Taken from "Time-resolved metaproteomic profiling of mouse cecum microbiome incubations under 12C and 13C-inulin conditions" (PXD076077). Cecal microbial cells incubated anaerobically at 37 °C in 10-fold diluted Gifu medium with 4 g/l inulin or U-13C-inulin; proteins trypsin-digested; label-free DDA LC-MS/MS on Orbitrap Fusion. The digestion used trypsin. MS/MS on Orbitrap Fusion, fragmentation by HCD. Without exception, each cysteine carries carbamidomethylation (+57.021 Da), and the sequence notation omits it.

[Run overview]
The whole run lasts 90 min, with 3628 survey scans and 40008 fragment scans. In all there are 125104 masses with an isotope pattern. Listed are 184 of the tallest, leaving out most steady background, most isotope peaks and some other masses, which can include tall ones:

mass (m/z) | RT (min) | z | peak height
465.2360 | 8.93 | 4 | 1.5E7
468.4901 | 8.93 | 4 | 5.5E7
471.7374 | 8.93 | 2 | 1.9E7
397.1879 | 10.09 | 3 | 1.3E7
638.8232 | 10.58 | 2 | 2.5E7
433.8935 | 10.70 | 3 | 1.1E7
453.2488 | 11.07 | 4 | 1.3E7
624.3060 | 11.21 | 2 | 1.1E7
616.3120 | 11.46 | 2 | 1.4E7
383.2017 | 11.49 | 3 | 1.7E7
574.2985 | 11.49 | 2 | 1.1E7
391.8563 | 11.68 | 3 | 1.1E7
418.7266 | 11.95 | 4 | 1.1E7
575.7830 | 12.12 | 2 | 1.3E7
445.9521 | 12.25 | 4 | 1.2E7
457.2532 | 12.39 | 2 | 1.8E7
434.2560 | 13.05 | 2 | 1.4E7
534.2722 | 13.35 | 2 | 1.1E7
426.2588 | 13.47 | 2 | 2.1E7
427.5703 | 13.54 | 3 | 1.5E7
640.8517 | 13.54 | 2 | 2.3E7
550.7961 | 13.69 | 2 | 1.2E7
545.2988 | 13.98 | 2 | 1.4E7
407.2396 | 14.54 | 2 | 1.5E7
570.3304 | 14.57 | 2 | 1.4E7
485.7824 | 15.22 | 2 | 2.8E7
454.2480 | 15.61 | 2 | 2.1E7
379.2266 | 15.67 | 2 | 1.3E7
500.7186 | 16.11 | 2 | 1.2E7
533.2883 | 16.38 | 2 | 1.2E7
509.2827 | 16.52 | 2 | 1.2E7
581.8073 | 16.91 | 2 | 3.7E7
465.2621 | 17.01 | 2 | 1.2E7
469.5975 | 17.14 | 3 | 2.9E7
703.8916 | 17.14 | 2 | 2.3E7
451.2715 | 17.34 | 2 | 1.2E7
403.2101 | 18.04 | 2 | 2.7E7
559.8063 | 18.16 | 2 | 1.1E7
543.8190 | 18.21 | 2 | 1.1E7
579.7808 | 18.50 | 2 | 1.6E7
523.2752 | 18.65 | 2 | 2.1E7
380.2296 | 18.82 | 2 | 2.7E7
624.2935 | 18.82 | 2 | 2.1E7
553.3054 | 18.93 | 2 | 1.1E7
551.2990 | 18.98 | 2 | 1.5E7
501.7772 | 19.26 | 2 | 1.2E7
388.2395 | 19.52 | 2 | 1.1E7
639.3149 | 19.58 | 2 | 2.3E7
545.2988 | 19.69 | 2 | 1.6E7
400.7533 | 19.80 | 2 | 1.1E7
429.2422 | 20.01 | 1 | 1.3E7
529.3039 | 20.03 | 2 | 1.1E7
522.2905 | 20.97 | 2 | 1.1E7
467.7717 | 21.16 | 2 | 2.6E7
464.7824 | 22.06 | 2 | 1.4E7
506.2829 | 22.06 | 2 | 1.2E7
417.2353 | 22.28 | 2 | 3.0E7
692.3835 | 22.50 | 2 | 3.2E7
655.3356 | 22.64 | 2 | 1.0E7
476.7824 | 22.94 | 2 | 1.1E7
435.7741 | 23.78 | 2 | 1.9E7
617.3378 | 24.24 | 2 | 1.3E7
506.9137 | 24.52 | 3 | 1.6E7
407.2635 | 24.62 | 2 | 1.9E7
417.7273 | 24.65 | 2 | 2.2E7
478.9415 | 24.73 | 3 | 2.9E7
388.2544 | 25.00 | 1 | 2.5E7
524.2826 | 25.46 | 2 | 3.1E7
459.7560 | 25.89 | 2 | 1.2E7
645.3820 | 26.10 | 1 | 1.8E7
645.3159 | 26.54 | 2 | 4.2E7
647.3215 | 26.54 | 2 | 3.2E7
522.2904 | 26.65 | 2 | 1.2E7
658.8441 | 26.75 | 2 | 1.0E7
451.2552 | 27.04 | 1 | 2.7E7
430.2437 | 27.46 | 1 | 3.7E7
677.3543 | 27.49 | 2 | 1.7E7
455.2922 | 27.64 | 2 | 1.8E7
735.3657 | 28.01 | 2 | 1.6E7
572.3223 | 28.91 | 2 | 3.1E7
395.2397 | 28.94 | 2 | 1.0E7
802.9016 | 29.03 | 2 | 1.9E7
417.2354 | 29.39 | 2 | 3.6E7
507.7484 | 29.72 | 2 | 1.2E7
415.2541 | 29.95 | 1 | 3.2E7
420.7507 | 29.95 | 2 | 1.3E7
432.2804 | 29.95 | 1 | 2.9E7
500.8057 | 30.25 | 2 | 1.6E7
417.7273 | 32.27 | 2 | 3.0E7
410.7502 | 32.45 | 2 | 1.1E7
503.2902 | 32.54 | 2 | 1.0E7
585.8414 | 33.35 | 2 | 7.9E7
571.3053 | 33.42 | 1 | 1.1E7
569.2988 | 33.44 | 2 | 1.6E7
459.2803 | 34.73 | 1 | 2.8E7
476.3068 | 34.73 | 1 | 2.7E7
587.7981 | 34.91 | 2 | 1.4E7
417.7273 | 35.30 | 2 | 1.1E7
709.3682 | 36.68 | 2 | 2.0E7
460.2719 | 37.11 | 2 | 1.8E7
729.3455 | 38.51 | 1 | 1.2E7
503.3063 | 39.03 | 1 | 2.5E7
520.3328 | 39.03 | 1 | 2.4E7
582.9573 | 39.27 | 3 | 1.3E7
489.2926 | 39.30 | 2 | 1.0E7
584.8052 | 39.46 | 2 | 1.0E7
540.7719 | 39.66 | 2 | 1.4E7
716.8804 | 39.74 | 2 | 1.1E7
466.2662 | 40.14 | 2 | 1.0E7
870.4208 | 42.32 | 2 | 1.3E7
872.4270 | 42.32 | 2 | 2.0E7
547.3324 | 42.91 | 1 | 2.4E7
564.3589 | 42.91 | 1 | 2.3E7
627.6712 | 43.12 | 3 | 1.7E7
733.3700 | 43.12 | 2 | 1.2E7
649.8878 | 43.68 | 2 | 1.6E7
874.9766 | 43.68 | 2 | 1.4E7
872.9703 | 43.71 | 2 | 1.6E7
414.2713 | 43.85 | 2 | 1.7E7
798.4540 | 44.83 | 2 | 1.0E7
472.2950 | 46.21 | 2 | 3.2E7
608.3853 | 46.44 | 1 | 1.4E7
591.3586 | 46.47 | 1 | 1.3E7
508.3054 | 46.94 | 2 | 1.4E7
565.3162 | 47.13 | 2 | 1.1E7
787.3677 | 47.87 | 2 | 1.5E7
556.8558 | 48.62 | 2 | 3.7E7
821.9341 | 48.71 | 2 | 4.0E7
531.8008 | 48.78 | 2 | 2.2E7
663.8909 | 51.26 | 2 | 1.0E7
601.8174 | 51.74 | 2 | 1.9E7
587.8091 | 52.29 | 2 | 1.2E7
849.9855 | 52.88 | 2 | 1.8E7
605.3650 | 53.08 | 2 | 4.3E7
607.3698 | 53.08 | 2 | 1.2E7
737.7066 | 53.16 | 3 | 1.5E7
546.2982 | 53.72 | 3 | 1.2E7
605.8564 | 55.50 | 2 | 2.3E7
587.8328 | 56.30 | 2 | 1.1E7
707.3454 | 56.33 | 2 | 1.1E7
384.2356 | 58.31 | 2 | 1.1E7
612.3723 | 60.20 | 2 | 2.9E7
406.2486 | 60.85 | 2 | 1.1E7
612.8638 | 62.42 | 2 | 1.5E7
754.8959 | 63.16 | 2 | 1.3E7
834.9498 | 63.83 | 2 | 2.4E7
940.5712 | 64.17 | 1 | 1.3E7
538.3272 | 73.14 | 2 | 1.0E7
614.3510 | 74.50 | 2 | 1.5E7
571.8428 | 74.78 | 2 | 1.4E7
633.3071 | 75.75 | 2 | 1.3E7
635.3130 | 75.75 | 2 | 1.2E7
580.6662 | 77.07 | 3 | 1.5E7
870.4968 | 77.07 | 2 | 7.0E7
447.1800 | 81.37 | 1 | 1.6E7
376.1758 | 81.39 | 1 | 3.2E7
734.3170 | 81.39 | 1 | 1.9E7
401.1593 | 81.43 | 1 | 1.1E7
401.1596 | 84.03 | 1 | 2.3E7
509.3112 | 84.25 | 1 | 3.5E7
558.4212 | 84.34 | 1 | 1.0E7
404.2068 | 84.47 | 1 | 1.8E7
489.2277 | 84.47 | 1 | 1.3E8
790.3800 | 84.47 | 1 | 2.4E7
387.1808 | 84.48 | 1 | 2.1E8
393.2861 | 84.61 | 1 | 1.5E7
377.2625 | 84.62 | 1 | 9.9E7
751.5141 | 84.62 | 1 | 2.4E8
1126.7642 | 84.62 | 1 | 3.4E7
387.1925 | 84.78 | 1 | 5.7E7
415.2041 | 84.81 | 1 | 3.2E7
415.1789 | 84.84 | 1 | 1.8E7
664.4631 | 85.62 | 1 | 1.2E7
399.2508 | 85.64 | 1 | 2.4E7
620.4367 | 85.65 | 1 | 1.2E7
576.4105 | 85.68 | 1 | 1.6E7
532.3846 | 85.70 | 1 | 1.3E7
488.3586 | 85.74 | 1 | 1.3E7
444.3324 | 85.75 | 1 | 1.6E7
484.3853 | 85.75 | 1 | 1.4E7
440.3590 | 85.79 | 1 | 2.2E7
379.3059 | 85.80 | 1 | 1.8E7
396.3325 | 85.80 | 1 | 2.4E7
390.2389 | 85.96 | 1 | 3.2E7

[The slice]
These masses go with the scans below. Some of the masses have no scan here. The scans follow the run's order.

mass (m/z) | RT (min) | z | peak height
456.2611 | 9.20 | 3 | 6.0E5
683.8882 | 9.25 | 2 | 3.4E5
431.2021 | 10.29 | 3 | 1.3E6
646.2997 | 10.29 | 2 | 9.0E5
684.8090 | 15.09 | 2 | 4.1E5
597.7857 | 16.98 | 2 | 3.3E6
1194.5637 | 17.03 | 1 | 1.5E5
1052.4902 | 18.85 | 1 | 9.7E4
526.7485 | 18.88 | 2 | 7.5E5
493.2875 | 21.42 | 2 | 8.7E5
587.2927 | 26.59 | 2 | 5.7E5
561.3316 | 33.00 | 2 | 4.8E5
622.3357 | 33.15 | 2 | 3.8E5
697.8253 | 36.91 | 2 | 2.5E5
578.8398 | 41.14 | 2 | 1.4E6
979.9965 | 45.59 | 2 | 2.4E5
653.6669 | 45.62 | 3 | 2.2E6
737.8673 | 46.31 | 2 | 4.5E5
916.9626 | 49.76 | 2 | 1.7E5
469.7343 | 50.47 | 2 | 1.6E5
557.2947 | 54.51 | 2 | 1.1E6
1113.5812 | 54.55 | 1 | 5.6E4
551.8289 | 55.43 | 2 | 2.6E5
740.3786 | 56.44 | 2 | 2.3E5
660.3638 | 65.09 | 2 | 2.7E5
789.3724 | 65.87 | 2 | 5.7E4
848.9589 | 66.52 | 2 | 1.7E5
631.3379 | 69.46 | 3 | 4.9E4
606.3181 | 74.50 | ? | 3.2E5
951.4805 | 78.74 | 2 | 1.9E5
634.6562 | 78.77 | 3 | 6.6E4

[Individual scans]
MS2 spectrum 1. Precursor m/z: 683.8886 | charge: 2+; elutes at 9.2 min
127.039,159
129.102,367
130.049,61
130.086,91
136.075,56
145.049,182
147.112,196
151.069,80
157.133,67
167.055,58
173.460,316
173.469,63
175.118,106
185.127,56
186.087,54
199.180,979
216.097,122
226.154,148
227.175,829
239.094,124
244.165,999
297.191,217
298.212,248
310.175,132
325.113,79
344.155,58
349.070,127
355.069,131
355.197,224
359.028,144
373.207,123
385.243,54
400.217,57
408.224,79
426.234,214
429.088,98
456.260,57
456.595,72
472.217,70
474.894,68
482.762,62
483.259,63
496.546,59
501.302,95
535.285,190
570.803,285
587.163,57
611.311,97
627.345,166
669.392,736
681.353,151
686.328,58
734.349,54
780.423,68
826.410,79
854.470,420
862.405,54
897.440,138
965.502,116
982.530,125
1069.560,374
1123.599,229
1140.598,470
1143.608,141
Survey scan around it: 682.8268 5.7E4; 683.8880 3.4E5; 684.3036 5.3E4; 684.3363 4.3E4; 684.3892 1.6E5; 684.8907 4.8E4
Ions assigned:
ion	m/z
y2	244.165
a2	199.180
b2	227.175
y6	669.392
y11	1140.598
y8	854.470
y10	1069.560
y1-H2O	129.102
y11++	570.803
b3	298.212
b11	1123.599
y3-H2O	355.197
PAK internal	297.191
PAKE internal	426.234
y1	147.112
y10++	535.285
y12++	627.345
b7-NH3	681.353
y2-H2O	226.154
y9	982.530
y3	373.207
SQ internal	216.097
y9-NH3	965.502
y4	501.302
y1-NH3	130.086
y7-NH3	780.423
LA-CO internal	157.133
y9-NH3++	483.259
y9-H2O++	482.762
ASQG internal	344.155
LASQ internal	400.217
LA internal	185.127
b4	385.243
QG internal	186.087
Leading candidate: ILASQGQPAKEPK
Assignment confidence: high, 99%

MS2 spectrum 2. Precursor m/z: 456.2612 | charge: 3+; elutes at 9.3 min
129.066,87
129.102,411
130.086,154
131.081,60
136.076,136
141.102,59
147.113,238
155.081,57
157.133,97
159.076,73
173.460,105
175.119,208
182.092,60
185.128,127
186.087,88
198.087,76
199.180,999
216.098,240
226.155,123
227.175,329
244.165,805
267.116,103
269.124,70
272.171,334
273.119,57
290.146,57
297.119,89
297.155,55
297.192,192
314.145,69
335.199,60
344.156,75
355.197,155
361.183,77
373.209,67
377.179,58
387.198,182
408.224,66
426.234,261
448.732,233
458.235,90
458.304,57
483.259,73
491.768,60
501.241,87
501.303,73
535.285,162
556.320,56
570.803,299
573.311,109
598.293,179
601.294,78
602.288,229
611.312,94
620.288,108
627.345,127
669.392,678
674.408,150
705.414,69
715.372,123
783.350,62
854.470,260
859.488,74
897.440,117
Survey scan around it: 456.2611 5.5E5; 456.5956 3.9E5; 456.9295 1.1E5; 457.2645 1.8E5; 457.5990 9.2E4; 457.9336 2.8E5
Same neutral mass as scan 1, in a different charge state and at about the same time. Recurring here: that scan's y2, y3, y4, y6, y8, y10++, y11++ and y12++.
Ions assigned:
ion	m/z
a2	199.180
y2	244.165
y6	669.392
y1-H2O	129.102
b2	227.175
y11++	570.803
PAKE internal	426.234
y8	854.470
SQ internal	216.098
y1	147.113
PAK internal	297.192
y10++	535.285
y3-H2O	355.197
y1-NH3	130.086
LA internal	185.128
y12++	627.345
y2-H2O	226.155
LA-CO internal	157.133
QG internal	186.087
SQ-H2O internal	198.087
ASQG internal	344.156
AS internal	159.076
y9-NH3++	483.259
y4	501.303
QGQ internal	314.145
y3	373.209
AS-CO internal	131.081
y9++	491.768
y6++	335.199
SQG internal	273.119
QPA internal	297.155
Leading candidate: ILASQGQPAKEPK
Assignment confidence: high, 99%

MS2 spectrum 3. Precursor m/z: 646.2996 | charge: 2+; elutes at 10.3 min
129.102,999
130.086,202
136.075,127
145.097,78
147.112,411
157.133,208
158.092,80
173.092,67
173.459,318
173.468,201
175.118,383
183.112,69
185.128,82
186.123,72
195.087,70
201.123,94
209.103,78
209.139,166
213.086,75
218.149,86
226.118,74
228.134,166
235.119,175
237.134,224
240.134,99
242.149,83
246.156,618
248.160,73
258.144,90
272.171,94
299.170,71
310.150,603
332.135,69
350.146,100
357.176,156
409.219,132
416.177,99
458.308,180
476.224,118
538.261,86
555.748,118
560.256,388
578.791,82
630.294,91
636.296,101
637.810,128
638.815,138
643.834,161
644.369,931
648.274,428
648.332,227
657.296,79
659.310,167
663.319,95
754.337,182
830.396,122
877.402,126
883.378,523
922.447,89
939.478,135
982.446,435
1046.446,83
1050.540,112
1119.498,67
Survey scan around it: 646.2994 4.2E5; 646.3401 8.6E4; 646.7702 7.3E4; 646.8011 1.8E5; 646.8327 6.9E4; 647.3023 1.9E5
Ions assigned:
ion	m/z
y2	246.156
b3	310.150
y7	883.378
y8	982.446
y9++	560.256
y1	175.118
y6	754.337
b4	409.219
imm(Y)	136.075
b5	538.261
b9	1046.446
y1-NH3	158.092
a2	145.097
y9	1119.498
b2	173.092
Leading candidate: TAHVEYETDAR
Assignment confidence: high, 99%

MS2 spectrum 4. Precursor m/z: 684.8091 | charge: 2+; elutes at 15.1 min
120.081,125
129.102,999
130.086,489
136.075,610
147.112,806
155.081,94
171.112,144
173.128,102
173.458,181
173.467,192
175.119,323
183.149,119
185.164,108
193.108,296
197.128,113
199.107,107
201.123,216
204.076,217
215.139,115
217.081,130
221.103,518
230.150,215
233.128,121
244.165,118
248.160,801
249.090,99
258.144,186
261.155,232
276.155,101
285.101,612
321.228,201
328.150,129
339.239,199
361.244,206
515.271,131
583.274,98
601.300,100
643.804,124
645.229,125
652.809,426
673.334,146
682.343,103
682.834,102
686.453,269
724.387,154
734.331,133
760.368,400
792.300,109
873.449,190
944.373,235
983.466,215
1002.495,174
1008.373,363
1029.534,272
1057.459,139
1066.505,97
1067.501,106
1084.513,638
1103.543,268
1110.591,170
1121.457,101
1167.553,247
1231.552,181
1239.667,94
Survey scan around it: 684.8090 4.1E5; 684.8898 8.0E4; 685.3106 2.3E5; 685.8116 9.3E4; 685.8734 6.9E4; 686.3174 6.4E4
Ions assigned:
ion	m/z
y1-H2O	129.102
y1	147.112
y2	248.160
y10	1084.513
b2	285.101
b2-CH4SO	221.103
y1-NH3	130.086
precursor-CH4SO++	652.809
b9	1008.373
y11-CH4SO	1167.553
b9-CH4SO	944.373
y2-H2O	230.150
y9	983.466
y3	361.244
y11	1231.552
y6	724.387
b10-CH4SO	1057.459
imm(F)	120.081
b6	645.229
b7	792.300
y10-H2O isotope	1067.501
b10	1121.457
y10-H2O	1066.505
Leading candidate: HM[Oxidation]TGSDFSEITK
Assignment confidence: high, 99%
Probable second peptide in the scan: KPLPHLVYGSEK/2 at m/z 684.39, with y2 276.155, b3 339.239, y5 583.274, y6 682.343, y9 1029.534, y11 1239.667

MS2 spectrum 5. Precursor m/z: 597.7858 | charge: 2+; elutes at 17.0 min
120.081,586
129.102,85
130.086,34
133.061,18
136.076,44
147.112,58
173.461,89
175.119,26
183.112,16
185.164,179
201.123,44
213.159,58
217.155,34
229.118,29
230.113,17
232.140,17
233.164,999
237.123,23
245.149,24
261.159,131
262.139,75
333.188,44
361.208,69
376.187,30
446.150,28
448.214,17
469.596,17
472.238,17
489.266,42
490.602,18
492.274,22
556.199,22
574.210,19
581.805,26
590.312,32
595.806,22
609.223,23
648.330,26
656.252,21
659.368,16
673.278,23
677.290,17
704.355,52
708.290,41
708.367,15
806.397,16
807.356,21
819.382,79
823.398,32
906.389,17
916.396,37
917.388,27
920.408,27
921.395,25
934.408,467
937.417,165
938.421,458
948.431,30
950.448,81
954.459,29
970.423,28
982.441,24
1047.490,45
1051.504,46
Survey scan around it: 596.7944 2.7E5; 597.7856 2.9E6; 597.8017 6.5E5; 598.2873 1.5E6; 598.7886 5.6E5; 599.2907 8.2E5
Ions assigned:
ion	m/z
a2	233.164
imm(F)	120.081
y8	934.408
b2	261.159
y1-H2O	129.102
y7	819.382
y2	262.139
y3	361.208
y1	147.112
y6	704.355
y9	1047.490
ID-CO internal	201.123
y4	489.266
b8-NH3	916.396
y1-NH3	130.086
y5	590.312
b3	376.187
ID internal	229.118
DDNT internal	446.150
y8-NH3	917.388
y4-NH3	472.238
TQ internal	230.113
Leading candidate: FIDDNTQVDK
Assignment confidence: high, 99%

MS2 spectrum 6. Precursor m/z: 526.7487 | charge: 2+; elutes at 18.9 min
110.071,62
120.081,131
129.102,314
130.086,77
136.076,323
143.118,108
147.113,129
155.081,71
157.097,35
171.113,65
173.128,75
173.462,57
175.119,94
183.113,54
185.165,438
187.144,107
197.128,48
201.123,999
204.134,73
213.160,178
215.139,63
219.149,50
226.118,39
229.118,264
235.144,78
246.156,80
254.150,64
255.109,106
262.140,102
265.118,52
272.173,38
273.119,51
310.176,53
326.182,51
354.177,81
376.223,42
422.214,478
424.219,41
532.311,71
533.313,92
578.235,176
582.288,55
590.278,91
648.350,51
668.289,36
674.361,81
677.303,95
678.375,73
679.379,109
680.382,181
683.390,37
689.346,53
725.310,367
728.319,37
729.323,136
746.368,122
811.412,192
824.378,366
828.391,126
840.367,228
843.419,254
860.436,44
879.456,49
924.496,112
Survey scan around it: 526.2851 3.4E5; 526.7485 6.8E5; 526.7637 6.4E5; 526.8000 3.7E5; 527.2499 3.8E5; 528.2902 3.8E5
Ions assigned:
ion	m/z
a2	201.123
y6	725.310
y7	824.378
imm(Y)	136.076
y1-H2O	129.102
b2	229.118
y1	147.113
y1-NH3	130.086
y2	310.176
y3	424.219
y5	668.289
Leading candidate: DIVGEDNYK
Assignment confidence: high, 99%

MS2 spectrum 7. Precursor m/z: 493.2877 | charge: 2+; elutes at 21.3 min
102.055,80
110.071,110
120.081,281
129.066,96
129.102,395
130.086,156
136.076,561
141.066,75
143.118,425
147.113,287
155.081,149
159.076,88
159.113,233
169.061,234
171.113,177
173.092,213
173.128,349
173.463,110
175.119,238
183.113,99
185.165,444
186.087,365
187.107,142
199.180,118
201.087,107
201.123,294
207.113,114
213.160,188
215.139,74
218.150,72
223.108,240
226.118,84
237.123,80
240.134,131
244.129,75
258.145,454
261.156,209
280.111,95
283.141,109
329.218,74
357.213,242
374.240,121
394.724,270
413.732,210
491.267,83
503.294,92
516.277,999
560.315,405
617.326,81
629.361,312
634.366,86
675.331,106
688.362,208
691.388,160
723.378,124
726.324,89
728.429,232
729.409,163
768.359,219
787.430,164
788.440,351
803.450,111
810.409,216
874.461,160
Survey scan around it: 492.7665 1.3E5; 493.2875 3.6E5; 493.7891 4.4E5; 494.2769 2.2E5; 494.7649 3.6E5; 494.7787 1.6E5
Ions assigned:
ion	m/z
y5	516.277
b3	258.145
y1-H2O	129.102
y6	629.361
y1	147.113
b4	357.213
y7	728.429
y1-NH3	130.086
b3-H2O	240.134
PGQ internal	283.141
a4	329.218
Leading candidate: SGIVLPGQSK
Assignment confidence: fairly high, 90%

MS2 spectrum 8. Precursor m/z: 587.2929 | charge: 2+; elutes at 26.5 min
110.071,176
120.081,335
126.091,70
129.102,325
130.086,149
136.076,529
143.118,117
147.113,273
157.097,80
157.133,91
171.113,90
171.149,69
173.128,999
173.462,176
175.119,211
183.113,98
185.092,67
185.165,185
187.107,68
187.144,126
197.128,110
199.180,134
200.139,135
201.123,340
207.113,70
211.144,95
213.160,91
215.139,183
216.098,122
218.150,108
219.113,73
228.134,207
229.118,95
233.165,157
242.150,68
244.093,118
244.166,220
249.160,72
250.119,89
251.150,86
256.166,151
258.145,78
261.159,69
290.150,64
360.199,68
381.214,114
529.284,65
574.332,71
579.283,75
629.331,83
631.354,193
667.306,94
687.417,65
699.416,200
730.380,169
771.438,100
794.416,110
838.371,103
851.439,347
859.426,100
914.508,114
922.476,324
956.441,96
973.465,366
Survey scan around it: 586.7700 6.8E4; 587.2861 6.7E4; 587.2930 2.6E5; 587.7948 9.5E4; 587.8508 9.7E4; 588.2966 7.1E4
Ions assigned:
ion	m/z
a2	173.128
imm(Y)	136.076
y8	973.465
b2	201.123
imm(F)	120.081
y1-H2O	129.102
y1	147.113
y6	730.380
y1-NH3	130.086
y2-H2O	200.139
y3	381.214
y2	218.150
y7	859.426
b2-H2O	183.113
b8	956.441
y5	629.331
Leading candidate: SLNETTFYAK
Assignment confidence: high, 99%

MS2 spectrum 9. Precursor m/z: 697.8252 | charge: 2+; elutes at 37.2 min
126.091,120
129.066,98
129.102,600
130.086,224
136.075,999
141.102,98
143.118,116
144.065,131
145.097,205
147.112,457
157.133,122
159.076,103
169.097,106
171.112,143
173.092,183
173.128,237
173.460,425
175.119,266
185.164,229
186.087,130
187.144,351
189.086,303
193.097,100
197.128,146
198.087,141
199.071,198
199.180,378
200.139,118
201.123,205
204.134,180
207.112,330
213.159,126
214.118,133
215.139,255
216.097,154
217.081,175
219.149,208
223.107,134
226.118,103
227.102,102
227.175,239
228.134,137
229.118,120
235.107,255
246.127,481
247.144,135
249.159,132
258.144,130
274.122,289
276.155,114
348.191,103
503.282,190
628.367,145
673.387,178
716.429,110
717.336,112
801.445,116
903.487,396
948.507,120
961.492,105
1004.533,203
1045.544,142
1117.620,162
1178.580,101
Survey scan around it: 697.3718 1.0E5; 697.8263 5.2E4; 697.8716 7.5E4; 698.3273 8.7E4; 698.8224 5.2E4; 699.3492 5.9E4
Ions assigned:
ion	m/z
y1-H2O	129.102
y1	147.112
a2	189.086
y1-NH3	130.086
b2-H2O	199.071
y4	503.282
y6	673.387
b2	217.081
y2-H2O	258.144
y8	948.507
y7	801.445
y2	276.155
Leading candidate: DTDDFQAVNIEK
Assignment confidence: high, 99%

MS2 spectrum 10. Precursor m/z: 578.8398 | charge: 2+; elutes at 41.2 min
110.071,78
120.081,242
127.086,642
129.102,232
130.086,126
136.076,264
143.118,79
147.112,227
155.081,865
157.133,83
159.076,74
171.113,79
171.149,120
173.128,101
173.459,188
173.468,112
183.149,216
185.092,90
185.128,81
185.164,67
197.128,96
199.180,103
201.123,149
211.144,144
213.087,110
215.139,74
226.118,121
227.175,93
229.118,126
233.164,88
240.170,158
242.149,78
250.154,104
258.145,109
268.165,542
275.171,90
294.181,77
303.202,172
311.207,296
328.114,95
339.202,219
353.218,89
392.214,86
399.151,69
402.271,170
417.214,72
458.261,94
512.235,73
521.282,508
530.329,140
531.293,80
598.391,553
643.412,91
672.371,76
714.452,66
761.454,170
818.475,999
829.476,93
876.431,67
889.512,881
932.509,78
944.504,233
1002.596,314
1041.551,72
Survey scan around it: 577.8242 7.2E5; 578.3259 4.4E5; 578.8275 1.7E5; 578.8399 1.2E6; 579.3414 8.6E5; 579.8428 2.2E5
Ions assigned:
ion	m/z
y8	818.475
y9	889.512
b2	155.081
a2	127.086
y6	598.391
b3	268.165
y10	1002.596
a4	311.207
imm(Y)	136.076
y1-H2O	129.102
y1	147.112
b4	339.202
PL-CO internal	183.149
y3	303.202
y7	761.454
y4	402.271
a3	240.170
PL internal	211.144
y1-NH3	130.086
b3-H2O	250.154
PV internal	197.128
PVVG internal	353.218
LA-CO internal	157.133
LA internal	185.128
LAG internal	242.149
GYPV internal	417.214
Leading candidate: GPLAGYPVVGVK
Assignment confidence: high, 99%

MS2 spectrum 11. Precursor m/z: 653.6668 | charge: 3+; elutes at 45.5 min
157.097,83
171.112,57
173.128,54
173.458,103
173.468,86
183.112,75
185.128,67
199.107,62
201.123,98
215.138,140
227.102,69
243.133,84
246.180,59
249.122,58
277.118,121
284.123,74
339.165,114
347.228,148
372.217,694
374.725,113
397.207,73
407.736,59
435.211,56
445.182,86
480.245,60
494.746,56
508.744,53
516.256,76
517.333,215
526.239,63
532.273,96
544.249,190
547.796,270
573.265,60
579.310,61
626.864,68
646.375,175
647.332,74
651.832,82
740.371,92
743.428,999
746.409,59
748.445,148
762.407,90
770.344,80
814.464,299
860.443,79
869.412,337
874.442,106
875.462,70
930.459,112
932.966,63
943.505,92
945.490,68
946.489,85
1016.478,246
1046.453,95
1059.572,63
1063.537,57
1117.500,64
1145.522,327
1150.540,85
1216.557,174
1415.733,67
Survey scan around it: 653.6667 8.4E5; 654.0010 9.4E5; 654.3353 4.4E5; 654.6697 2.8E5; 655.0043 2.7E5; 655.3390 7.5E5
Ions assigned:
ion	m/z
y7	743.428
y7++	372.217
b8	869.412
b10	1145.522
y8	814.464
b9	1016.478
y5	517.333
b5	544.249
y6	646.375
b11	1216.557
y3	347.228
IT internal	215.138
EF internal	277.118
y17++	930.459
TV internal	201.123
y9	943.505
b7	740.371
GYSH internal	445.182
b2	157.097
a5	516.256
TV-H2O internal	183.112
PEG internal	284.123
PEGI internal	397.207
PE internal	227.102
y13	1415.733
b5-H2O	526.239
PE-CO internal	199.107
b10++	573.265
y2	246.180
y8++	407.736
EF-CO internal	249.122
GI internal	171.112
b8++	435.211
TV-CO internal	173.128
b9++	508.744
Leading candidate: VGYSHPVEFEAPEGITVK
Assignment confidence: high, 99%

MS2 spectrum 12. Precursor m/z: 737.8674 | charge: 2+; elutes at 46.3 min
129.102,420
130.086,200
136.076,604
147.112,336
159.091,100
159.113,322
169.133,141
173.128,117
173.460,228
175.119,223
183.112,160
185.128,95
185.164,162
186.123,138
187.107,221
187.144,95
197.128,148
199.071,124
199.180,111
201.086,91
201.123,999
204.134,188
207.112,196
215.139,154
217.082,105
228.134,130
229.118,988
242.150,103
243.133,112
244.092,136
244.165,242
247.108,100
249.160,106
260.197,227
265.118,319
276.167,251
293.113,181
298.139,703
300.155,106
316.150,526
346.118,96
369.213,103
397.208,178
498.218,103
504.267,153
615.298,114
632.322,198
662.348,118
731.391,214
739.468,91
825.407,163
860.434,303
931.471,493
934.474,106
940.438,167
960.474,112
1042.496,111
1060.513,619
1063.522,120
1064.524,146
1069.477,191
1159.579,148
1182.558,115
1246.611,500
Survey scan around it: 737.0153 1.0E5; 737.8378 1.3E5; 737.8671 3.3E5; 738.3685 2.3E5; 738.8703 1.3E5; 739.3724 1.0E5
Ions assigned:
ion	m/z
a2	201.123
b2	229.118
b3-H2O	298.139
y9	1060.513
b3	316.150
y11	1246.611
y8	931.471
y1-H2O	129.102
y1	147.112
SV-CO internal	159.113
y7	860.434
y2	260.197
SV internal	187.107
y6	731.391
y1-NH3	130.086
y5	632.322
b4-H2O	397.208
y4	504.267
y10	1159.579
VQ internal	228.134
ES-H2O internal	199.071
b6	615.298
y9-H2O	1042.496
VEA internal	300.155
ES internal	217.082
EA internal	201.086
Leading candidate: VESVEAEVQEDLK
Assignment confidence: high, 99%

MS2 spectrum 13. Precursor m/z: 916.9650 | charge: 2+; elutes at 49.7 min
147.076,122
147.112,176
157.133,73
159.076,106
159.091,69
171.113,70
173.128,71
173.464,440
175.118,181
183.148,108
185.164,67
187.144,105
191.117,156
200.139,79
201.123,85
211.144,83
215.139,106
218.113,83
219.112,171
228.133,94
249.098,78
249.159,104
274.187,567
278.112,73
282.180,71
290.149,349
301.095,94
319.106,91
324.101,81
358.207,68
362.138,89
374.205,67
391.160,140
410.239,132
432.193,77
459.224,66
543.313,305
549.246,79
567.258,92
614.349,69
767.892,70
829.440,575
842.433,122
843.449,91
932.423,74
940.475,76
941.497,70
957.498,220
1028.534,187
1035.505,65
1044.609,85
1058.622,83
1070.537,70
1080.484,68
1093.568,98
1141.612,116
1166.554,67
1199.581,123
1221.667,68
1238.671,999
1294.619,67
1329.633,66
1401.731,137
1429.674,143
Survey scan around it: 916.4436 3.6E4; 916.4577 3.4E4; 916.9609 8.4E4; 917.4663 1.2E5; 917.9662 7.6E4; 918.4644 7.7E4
Ions assigned:
ion	m/z
y11	1238.671
y7	829.440
y2	274.187
y8	957.498
y9	1028.534
y1	175.118
y12	1401.731
PLAQ internal	410.239
y10	1141.612
GTC-H2O internal	301.095
GTC internal	319.106
b4	432.193
y8-NH3	940.475
PLA internal	282.180
b2	171.113
YPL internal	374.205
Leading candidate: IGTCYPLAQPETIDVR
Assignment confidence: high, 99%

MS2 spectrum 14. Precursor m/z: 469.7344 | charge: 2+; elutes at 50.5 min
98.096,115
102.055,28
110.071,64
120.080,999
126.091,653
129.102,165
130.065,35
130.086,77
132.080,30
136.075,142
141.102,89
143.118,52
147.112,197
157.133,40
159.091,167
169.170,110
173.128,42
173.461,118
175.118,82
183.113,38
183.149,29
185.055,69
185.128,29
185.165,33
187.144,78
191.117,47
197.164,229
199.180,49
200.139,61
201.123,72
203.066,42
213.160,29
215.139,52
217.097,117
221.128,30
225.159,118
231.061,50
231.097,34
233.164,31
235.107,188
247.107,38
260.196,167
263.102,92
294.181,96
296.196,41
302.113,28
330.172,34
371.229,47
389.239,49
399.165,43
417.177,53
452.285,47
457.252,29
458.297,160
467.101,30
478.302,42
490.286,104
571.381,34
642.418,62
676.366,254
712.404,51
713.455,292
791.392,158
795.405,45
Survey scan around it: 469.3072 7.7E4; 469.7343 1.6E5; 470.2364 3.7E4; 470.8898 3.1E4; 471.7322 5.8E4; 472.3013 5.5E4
Ions assigned:
ion	m/z
imm(F)	120.080
y5	676.366
y1	147.112
a2	235.107
imm(W)	159.091
y2	260.196
y1-H2O	129.102
y6	791.392
y4	490.286
b2	263.102
y1-NH3	130.086
WTE internal	417.177
y3	389.239
y3-H2O	371.229
WTE-H2O internal	399.165
y5-NH3++	330.172
imm(E)	102.055
Leading candidate: FDWTELK
Assignment confidence: high, 99%

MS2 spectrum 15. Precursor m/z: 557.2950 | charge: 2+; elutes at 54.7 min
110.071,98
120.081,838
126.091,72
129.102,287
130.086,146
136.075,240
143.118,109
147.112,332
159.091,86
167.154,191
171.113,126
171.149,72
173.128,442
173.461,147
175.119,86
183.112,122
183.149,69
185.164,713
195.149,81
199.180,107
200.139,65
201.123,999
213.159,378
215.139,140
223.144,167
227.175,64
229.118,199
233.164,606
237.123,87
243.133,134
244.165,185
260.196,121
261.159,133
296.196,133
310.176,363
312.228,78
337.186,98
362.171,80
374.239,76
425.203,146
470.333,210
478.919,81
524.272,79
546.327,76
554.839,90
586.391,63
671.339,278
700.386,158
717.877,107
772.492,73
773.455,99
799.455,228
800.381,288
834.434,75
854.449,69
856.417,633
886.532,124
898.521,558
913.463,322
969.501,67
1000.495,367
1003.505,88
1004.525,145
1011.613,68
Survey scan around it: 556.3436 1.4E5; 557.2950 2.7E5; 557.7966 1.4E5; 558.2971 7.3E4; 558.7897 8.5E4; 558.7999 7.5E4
Ions assigned:
ion	m/z
b2	201.123
imm(F)	120.081
a2	173.128
y8	1000.495
y2	310.176
y1	147.112
y7	913.463
y6	800.381
y1-H2O	129.102
y5	671.339
imm(Y)	136.075
y1-NH3	130.086
y3	425.203
b3-H2O	296.196
b2-H2O	183.112
FVD internal	362.171
y4	524.272
Leading candidate: LSLEFVDYK
Assignment confidence: high, 99%

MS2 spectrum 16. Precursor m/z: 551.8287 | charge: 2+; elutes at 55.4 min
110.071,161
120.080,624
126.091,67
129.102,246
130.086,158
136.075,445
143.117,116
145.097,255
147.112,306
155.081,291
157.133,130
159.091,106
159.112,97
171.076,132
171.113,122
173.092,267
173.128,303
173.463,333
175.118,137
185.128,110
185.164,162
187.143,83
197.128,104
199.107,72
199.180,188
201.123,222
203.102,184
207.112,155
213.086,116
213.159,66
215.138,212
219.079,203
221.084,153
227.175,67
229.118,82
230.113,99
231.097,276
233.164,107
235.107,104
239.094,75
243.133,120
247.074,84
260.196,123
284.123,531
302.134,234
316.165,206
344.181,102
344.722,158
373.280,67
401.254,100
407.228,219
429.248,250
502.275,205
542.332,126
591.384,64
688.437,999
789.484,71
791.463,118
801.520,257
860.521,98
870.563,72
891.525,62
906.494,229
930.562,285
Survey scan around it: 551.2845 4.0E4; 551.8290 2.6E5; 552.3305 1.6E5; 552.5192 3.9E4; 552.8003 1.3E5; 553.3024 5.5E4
Ions assigned:
ion	m/z
y6	688.437
imm(F)	120.080
b3-H2O	284.123
y1	147.112
b2-H2O	155.081
y8	930.562
b2	173.092
y7	801.520
a2	145.097
LPAF internal	429.248
y1-H2O	129.102
b3	302.134
PAF internal	316.165
y1-NH3	130.086
y6++	344.722
PAFII internal	542.332
y2	260.196
TEL internal	344.181
y3	373.280
y5	591.384
Leading candidate: ATELPAFIIK
Assignment confidence: high, 99%

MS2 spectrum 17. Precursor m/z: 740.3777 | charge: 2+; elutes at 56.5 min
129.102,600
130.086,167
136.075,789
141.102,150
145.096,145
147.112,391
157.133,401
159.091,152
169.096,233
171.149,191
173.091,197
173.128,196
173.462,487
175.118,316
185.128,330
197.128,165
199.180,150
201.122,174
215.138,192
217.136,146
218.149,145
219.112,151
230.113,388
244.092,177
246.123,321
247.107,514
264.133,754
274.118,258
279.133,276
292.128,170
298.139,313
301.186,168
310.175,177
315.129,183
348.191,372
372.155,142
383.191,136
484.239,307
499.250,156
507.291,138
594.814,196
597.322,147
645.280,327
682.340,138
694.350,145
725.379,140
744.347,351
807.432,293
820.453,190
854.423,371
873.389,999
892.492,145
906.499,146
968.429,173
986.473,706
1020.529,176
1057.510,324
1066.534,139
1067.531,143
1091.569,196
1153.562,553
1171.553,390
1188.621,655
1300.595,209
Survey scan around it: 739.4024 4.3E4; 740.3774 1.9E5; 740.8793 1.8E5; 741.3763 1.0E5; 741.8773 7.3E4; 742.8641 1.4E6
Ions assigned:
ion	m/z
imm(Y)	136.075
a2	264.133
y12	1188.621
y1-H2O	129.102
y1	147.112
PAE internal	298.139
b2-H2O	274.118
y11	1091.569
y12++	594.814
y8	820.453
y10	1020.529
y2-NH3	201.122
b2	292.128
y1-NH3	130.086
y2	218.149
b3-NH3	372.155
y5	507.291
Leading candidate: QYPAEAAELFAAAK
Assignment confidence: high, 99%

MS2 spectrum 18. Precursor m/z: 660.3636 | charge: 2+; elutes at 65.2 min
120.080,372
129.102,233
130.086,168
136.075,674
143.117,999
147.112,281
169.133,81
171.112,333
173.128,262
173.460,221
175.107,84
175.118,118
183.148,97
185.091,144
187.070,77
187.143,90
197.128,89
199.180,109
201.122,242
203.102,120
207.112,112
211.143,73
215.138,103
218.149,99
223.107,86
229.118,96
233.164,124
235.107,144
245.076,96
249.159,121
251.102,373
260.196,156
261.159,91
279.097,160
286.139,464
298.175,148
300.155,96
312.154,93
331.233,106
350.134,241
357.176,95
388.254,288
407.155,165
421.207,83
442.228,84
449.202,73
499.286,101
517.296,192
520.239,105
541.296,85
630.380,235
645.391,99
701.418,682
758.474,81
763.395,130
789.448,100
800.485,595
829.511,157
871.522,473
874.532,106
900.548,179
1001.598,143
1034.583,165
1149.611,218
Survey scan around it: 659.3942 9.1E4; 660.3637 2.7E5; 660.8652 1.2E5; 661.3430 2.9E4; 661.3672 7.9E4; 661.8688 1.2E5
Ions assigned:
ion	m/z
a2	143.117
y7	701.418
imm(Y)	136.075
y8	800.485
y9	871.522
b3	286.139
DY-CO internal	251.102
b2	171.112
y4	388.254
y1	147.112
ID-CO internal	201.122
DYA internal	350.134
y6	630.380
y1-H2O	129.102
y11	1149.611
y5	517.296
y1-NH3	130.086
y10	1034.583
DY internal	279.097
y2	260.196
YA internal	235.107
YA-CO internal	207.112
y3	331.233
b5	520.239
y5-H2O	499.286
LEG internal	300.155
ID internal	229.118
a4	421.207
EG internal	187.070
b4	449.202
Leading candidate: GIDYAVALEGALK
Assignment confidence: high, 99%

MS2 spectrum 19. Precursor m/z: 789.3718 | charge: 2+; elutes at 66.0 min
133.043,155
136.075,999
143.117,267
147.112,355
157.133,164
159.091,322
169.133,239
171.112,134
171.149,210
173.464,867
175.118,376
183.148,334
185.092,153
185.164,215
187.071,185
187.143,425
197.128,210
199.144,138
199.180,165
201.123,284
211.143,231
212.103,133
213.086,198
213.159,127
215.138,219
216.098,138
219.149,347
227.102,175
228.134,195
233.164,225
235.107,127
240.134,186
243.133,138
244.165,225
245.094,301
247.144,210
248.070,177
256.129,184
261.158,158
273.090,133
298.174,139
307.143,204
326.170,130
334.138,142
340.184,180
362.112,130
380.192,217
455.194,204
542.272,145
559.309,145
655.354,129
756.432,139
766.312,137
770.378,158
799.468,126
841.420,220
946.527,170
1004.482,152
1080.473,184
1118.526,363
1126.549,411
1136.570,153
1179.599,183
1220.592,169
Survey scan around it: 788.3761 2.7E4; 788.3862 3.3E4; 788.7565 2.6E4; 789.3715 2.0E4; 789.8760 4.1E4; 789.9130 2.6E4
Ions assigned:
ion	m/z
imm(Y)	136.075
y1	175.118
y9	1118.526
imm(W)	159.091
y7	841.420
b3-H2O	256.129
y6	770.378
y8	1004.482
y4	542.272
y5	655.354
Leading candidate: ATTWNYADIGYFR
Assignment confidence: high, 99%

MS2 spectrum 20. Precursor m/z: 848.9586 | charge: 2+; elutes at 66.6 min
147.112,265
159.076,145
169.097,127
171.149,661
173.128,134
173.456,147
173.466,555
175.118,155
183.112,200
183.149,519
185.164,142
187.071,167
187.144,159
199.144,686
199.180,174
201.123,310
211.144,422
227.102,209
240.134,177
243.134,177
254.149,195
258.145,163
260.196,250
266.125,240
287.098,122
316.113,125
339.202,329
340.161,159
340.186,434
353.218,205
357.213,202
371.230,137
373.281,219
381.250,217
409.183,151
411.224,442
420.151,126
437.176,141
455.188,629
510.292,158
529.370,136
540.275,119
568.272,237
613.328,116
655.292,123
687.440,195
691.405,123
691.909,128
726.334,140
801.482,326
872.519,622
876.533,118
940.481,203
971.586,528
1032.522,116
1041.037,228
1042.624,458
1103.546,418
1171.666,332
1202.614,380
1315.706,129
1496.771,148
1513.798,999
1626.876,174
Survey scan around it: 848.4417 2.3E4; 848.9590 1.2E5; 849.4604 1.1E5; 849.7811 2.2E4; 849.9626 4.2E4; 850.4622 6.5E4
Ions assigned:
ion	m/z
y9	872.519
y10	971.586
y11	1042.624
PLEA internal	411.224
EPL internal	340.186
y12	1171.666
y8	801.482
y1	147.112
y2	260.196
y3	373.281
y7	687.440
TGV-H2O internal	240.134
b2	187.071
TGV internal	258.145
PLEAV internal	510.292
a2	159.076
b7	726.334
TGVL internal	371.230
y5	529.370
y14++ isotope	691.909
b3	316.113
y14++	691.405
b6	655.292
Leading candidate: ADEPLEAVANGTGVLLK
Assignment confidence: high, 99%

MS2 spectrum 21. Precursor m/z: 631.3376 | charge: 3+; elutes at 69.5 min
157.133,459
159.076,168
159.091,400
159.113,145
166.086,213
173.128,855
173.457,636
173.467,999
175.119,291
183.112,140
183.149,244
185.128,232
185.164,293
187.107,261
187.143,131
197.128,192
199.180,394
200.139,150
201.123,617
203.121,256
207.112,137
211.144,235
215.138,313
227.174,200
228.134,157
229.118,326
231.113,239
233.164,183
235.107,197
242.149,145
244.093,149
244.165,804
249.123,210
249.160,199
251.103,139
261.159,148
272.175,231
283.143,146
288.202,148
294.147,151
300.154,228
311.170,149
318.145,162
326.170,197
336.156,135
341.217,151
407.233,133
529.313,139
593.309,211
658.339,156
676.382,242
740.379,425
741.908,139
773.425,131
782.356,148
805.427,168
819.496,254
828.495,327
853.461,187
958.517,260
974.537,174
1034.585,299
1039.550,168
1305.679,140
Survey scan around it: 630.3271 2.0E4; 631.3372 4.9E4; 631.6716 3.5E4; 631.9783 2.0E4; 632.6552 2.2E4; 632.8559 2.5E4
Ions assigned:
ion	m/z
y5	740.379
imm(W)	159.091
a2	187.107
y5-CH4SO	676.382
y4	593.309
b3-NH3	326.170
y6	853.461
y8-CH4SO	974.537
b10	1039.550
b6	658.339
y2	294.147
y4-CH4SO	529.313
y3	407.233
Leading candidate: VDKIDSPVNAIFWIM[Oxidation]K
Assignment confidence: fairly high, 90%

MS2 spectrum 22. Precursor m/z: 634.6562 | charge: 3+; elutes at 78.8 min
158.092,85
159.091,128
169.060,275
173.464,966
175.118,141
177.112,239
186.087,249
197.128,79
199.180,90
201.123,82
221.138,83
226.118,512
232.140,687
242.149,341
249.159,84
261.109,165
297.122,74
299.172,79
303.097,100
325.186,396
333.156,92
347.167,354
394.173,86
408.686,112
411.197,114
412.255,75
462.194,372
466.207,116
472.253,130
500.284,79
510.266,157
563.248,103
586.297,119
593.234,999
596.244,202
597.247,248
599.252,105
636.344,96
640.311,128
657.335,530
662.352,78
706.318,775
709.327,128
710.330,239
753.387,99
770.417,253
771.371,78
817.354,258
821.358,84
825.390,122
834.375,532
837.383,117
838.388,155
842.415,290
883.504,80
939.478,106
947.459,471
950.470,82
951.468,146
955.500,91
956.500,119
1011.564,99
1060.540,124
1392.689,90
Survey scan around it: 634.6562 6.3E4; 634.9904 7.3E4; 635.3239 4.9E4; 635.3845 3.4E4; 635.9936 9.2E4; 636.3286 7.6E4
Ions assigned:
ion	m/z
y5	593.234
y6	706.318
y2	232.140
y7	834.375
b6	657.335
PQ internal	226.118
y8	947.459
PQV internal	325.186
y4	462.194
y3	347.167
LQ internal	242.149
b8	842.415
b2-NH3	169.060
y7-NH3	817.354
b2	186.087
b5	510.266
y1	175.118
PQVF internal	472.253
b6-NH3	640.311
y9	1060.540
b8-NH3	825.390
PQVFN internal	586.297
b4	411.197
y7-H2O++	408.686
FNA internal	333.156
b9	955.500
y12	1392.689
b4-NH3	394.173
a2	158.092
NAL internal	299.172
b7	771.371
NALL internal	412.255
y5++	297.122
Leading candidate: ANPQVFNALLQIMDDGR
Assignment confidence: high, 99%

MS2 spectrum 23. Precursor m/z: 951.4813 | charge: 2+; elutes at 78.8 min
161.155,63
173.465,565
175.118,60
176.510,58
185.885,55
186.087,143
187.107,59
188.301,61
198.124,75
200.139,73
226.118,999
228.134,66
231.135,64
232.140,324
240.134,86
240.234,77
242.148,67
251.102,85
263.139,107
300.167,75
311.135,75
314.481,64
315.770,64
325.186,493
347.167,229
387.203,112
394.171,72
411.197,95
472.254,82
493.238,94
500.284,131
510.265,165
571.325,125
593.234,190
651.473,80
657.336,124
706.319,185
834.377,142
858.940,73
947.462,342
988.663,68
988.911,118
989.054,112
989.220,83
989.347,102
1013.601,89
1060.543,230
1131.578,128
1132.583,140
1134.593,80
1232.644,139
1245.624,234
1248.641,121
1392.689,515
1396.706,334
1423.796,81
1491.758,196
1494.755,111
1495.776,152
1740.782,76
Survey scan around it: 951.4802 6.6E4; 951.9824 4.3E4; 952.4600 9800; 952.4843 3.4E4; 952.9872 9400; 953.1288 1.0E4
Same neutral mass as scan 22, at another charge and at about the same time. Recurring here: scan 22's y2, y3, y5, y6, y7, y8, y9 and y12.
Ions assigned:
ion	m/z
y12	1392.689
PQV internal	325.186
y8	947.462
y2	232.140
y11	1245.624
y9	1060.543
y3	347.167
y13	1491.758
y5	593.234
y6	706.319
b5	510.265
b2	186.087
y7	834.377
y10 isotope	1132.583
y10	1131.578
b6	657.336
b4	411.197
b5-NH3	493.238
PQVF internal	472.254
y15++	858.940
b4-NH3	394.171
y1	175.118
Leading candidate: ANPQVFNALLQIMDDGR
Assignment confidence: high, 99%

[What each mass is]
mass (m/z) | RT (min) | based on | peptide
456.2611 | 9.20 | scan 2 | ILASQGQPAKEPK
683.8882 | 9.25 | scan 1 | ILASQGQPAKEPK
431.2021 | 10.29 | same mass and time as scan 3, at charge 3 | TAHVEYETDAR
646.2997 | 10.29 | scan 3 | TAHVEYETDAR
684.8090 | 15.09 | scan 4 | HM[Oxidation]TGSDFSEITK
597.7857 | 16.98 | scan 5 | FIDDNTQVDK
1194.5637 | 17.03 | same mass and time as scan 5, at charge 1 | FIDDNTQVDK
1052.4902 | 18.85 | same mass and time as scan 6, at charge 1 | DIVGEDNYK
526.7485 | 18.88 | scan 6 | DIVGEDNYK
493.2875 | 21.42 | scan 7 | SGIVLPGQSK
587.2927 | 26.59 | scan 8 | SLNETTFYAK
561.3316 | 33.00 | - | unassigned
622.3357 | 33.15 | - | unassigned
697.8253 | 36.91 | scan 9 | DTDDFQAVNIEK
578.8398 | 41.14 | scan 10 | GPLAGYPVVGVK
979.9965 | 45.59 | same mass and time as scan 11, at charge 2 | VGYSHPVEFEAPEGITVK
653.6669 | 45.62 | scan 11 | VGYSHPVEFEAPEGITVK
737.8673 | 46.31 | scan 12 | VESVEAEVQEDLK
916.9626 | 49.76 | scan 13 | IGTCYPLAQPETIDVR
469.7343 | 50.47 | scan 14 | FDWTELK
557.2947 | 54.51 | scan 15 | LSLEFVDYK
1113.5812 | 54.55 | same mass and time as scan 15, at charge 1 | LSLEFVDYK
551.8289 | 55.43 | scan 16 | ATELPAFIIK
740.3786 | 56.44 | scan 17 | QYPAEAAELFAAAK
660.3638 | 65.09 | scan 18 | GIDYAVALEGALK
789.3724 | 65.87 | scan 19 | ATTWNYADIGYFR
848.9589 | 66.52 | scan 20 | ADEPLEAVANGTGVLLK
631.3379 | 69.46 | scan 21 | VDKIDSPVNAIFWIM[Oxidation]K
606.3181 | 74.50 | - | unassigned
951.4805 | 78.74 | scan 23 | ANPQVFNALLQIMDDGR
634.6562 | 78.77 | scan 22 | ANPQVFNALLQIMDDGR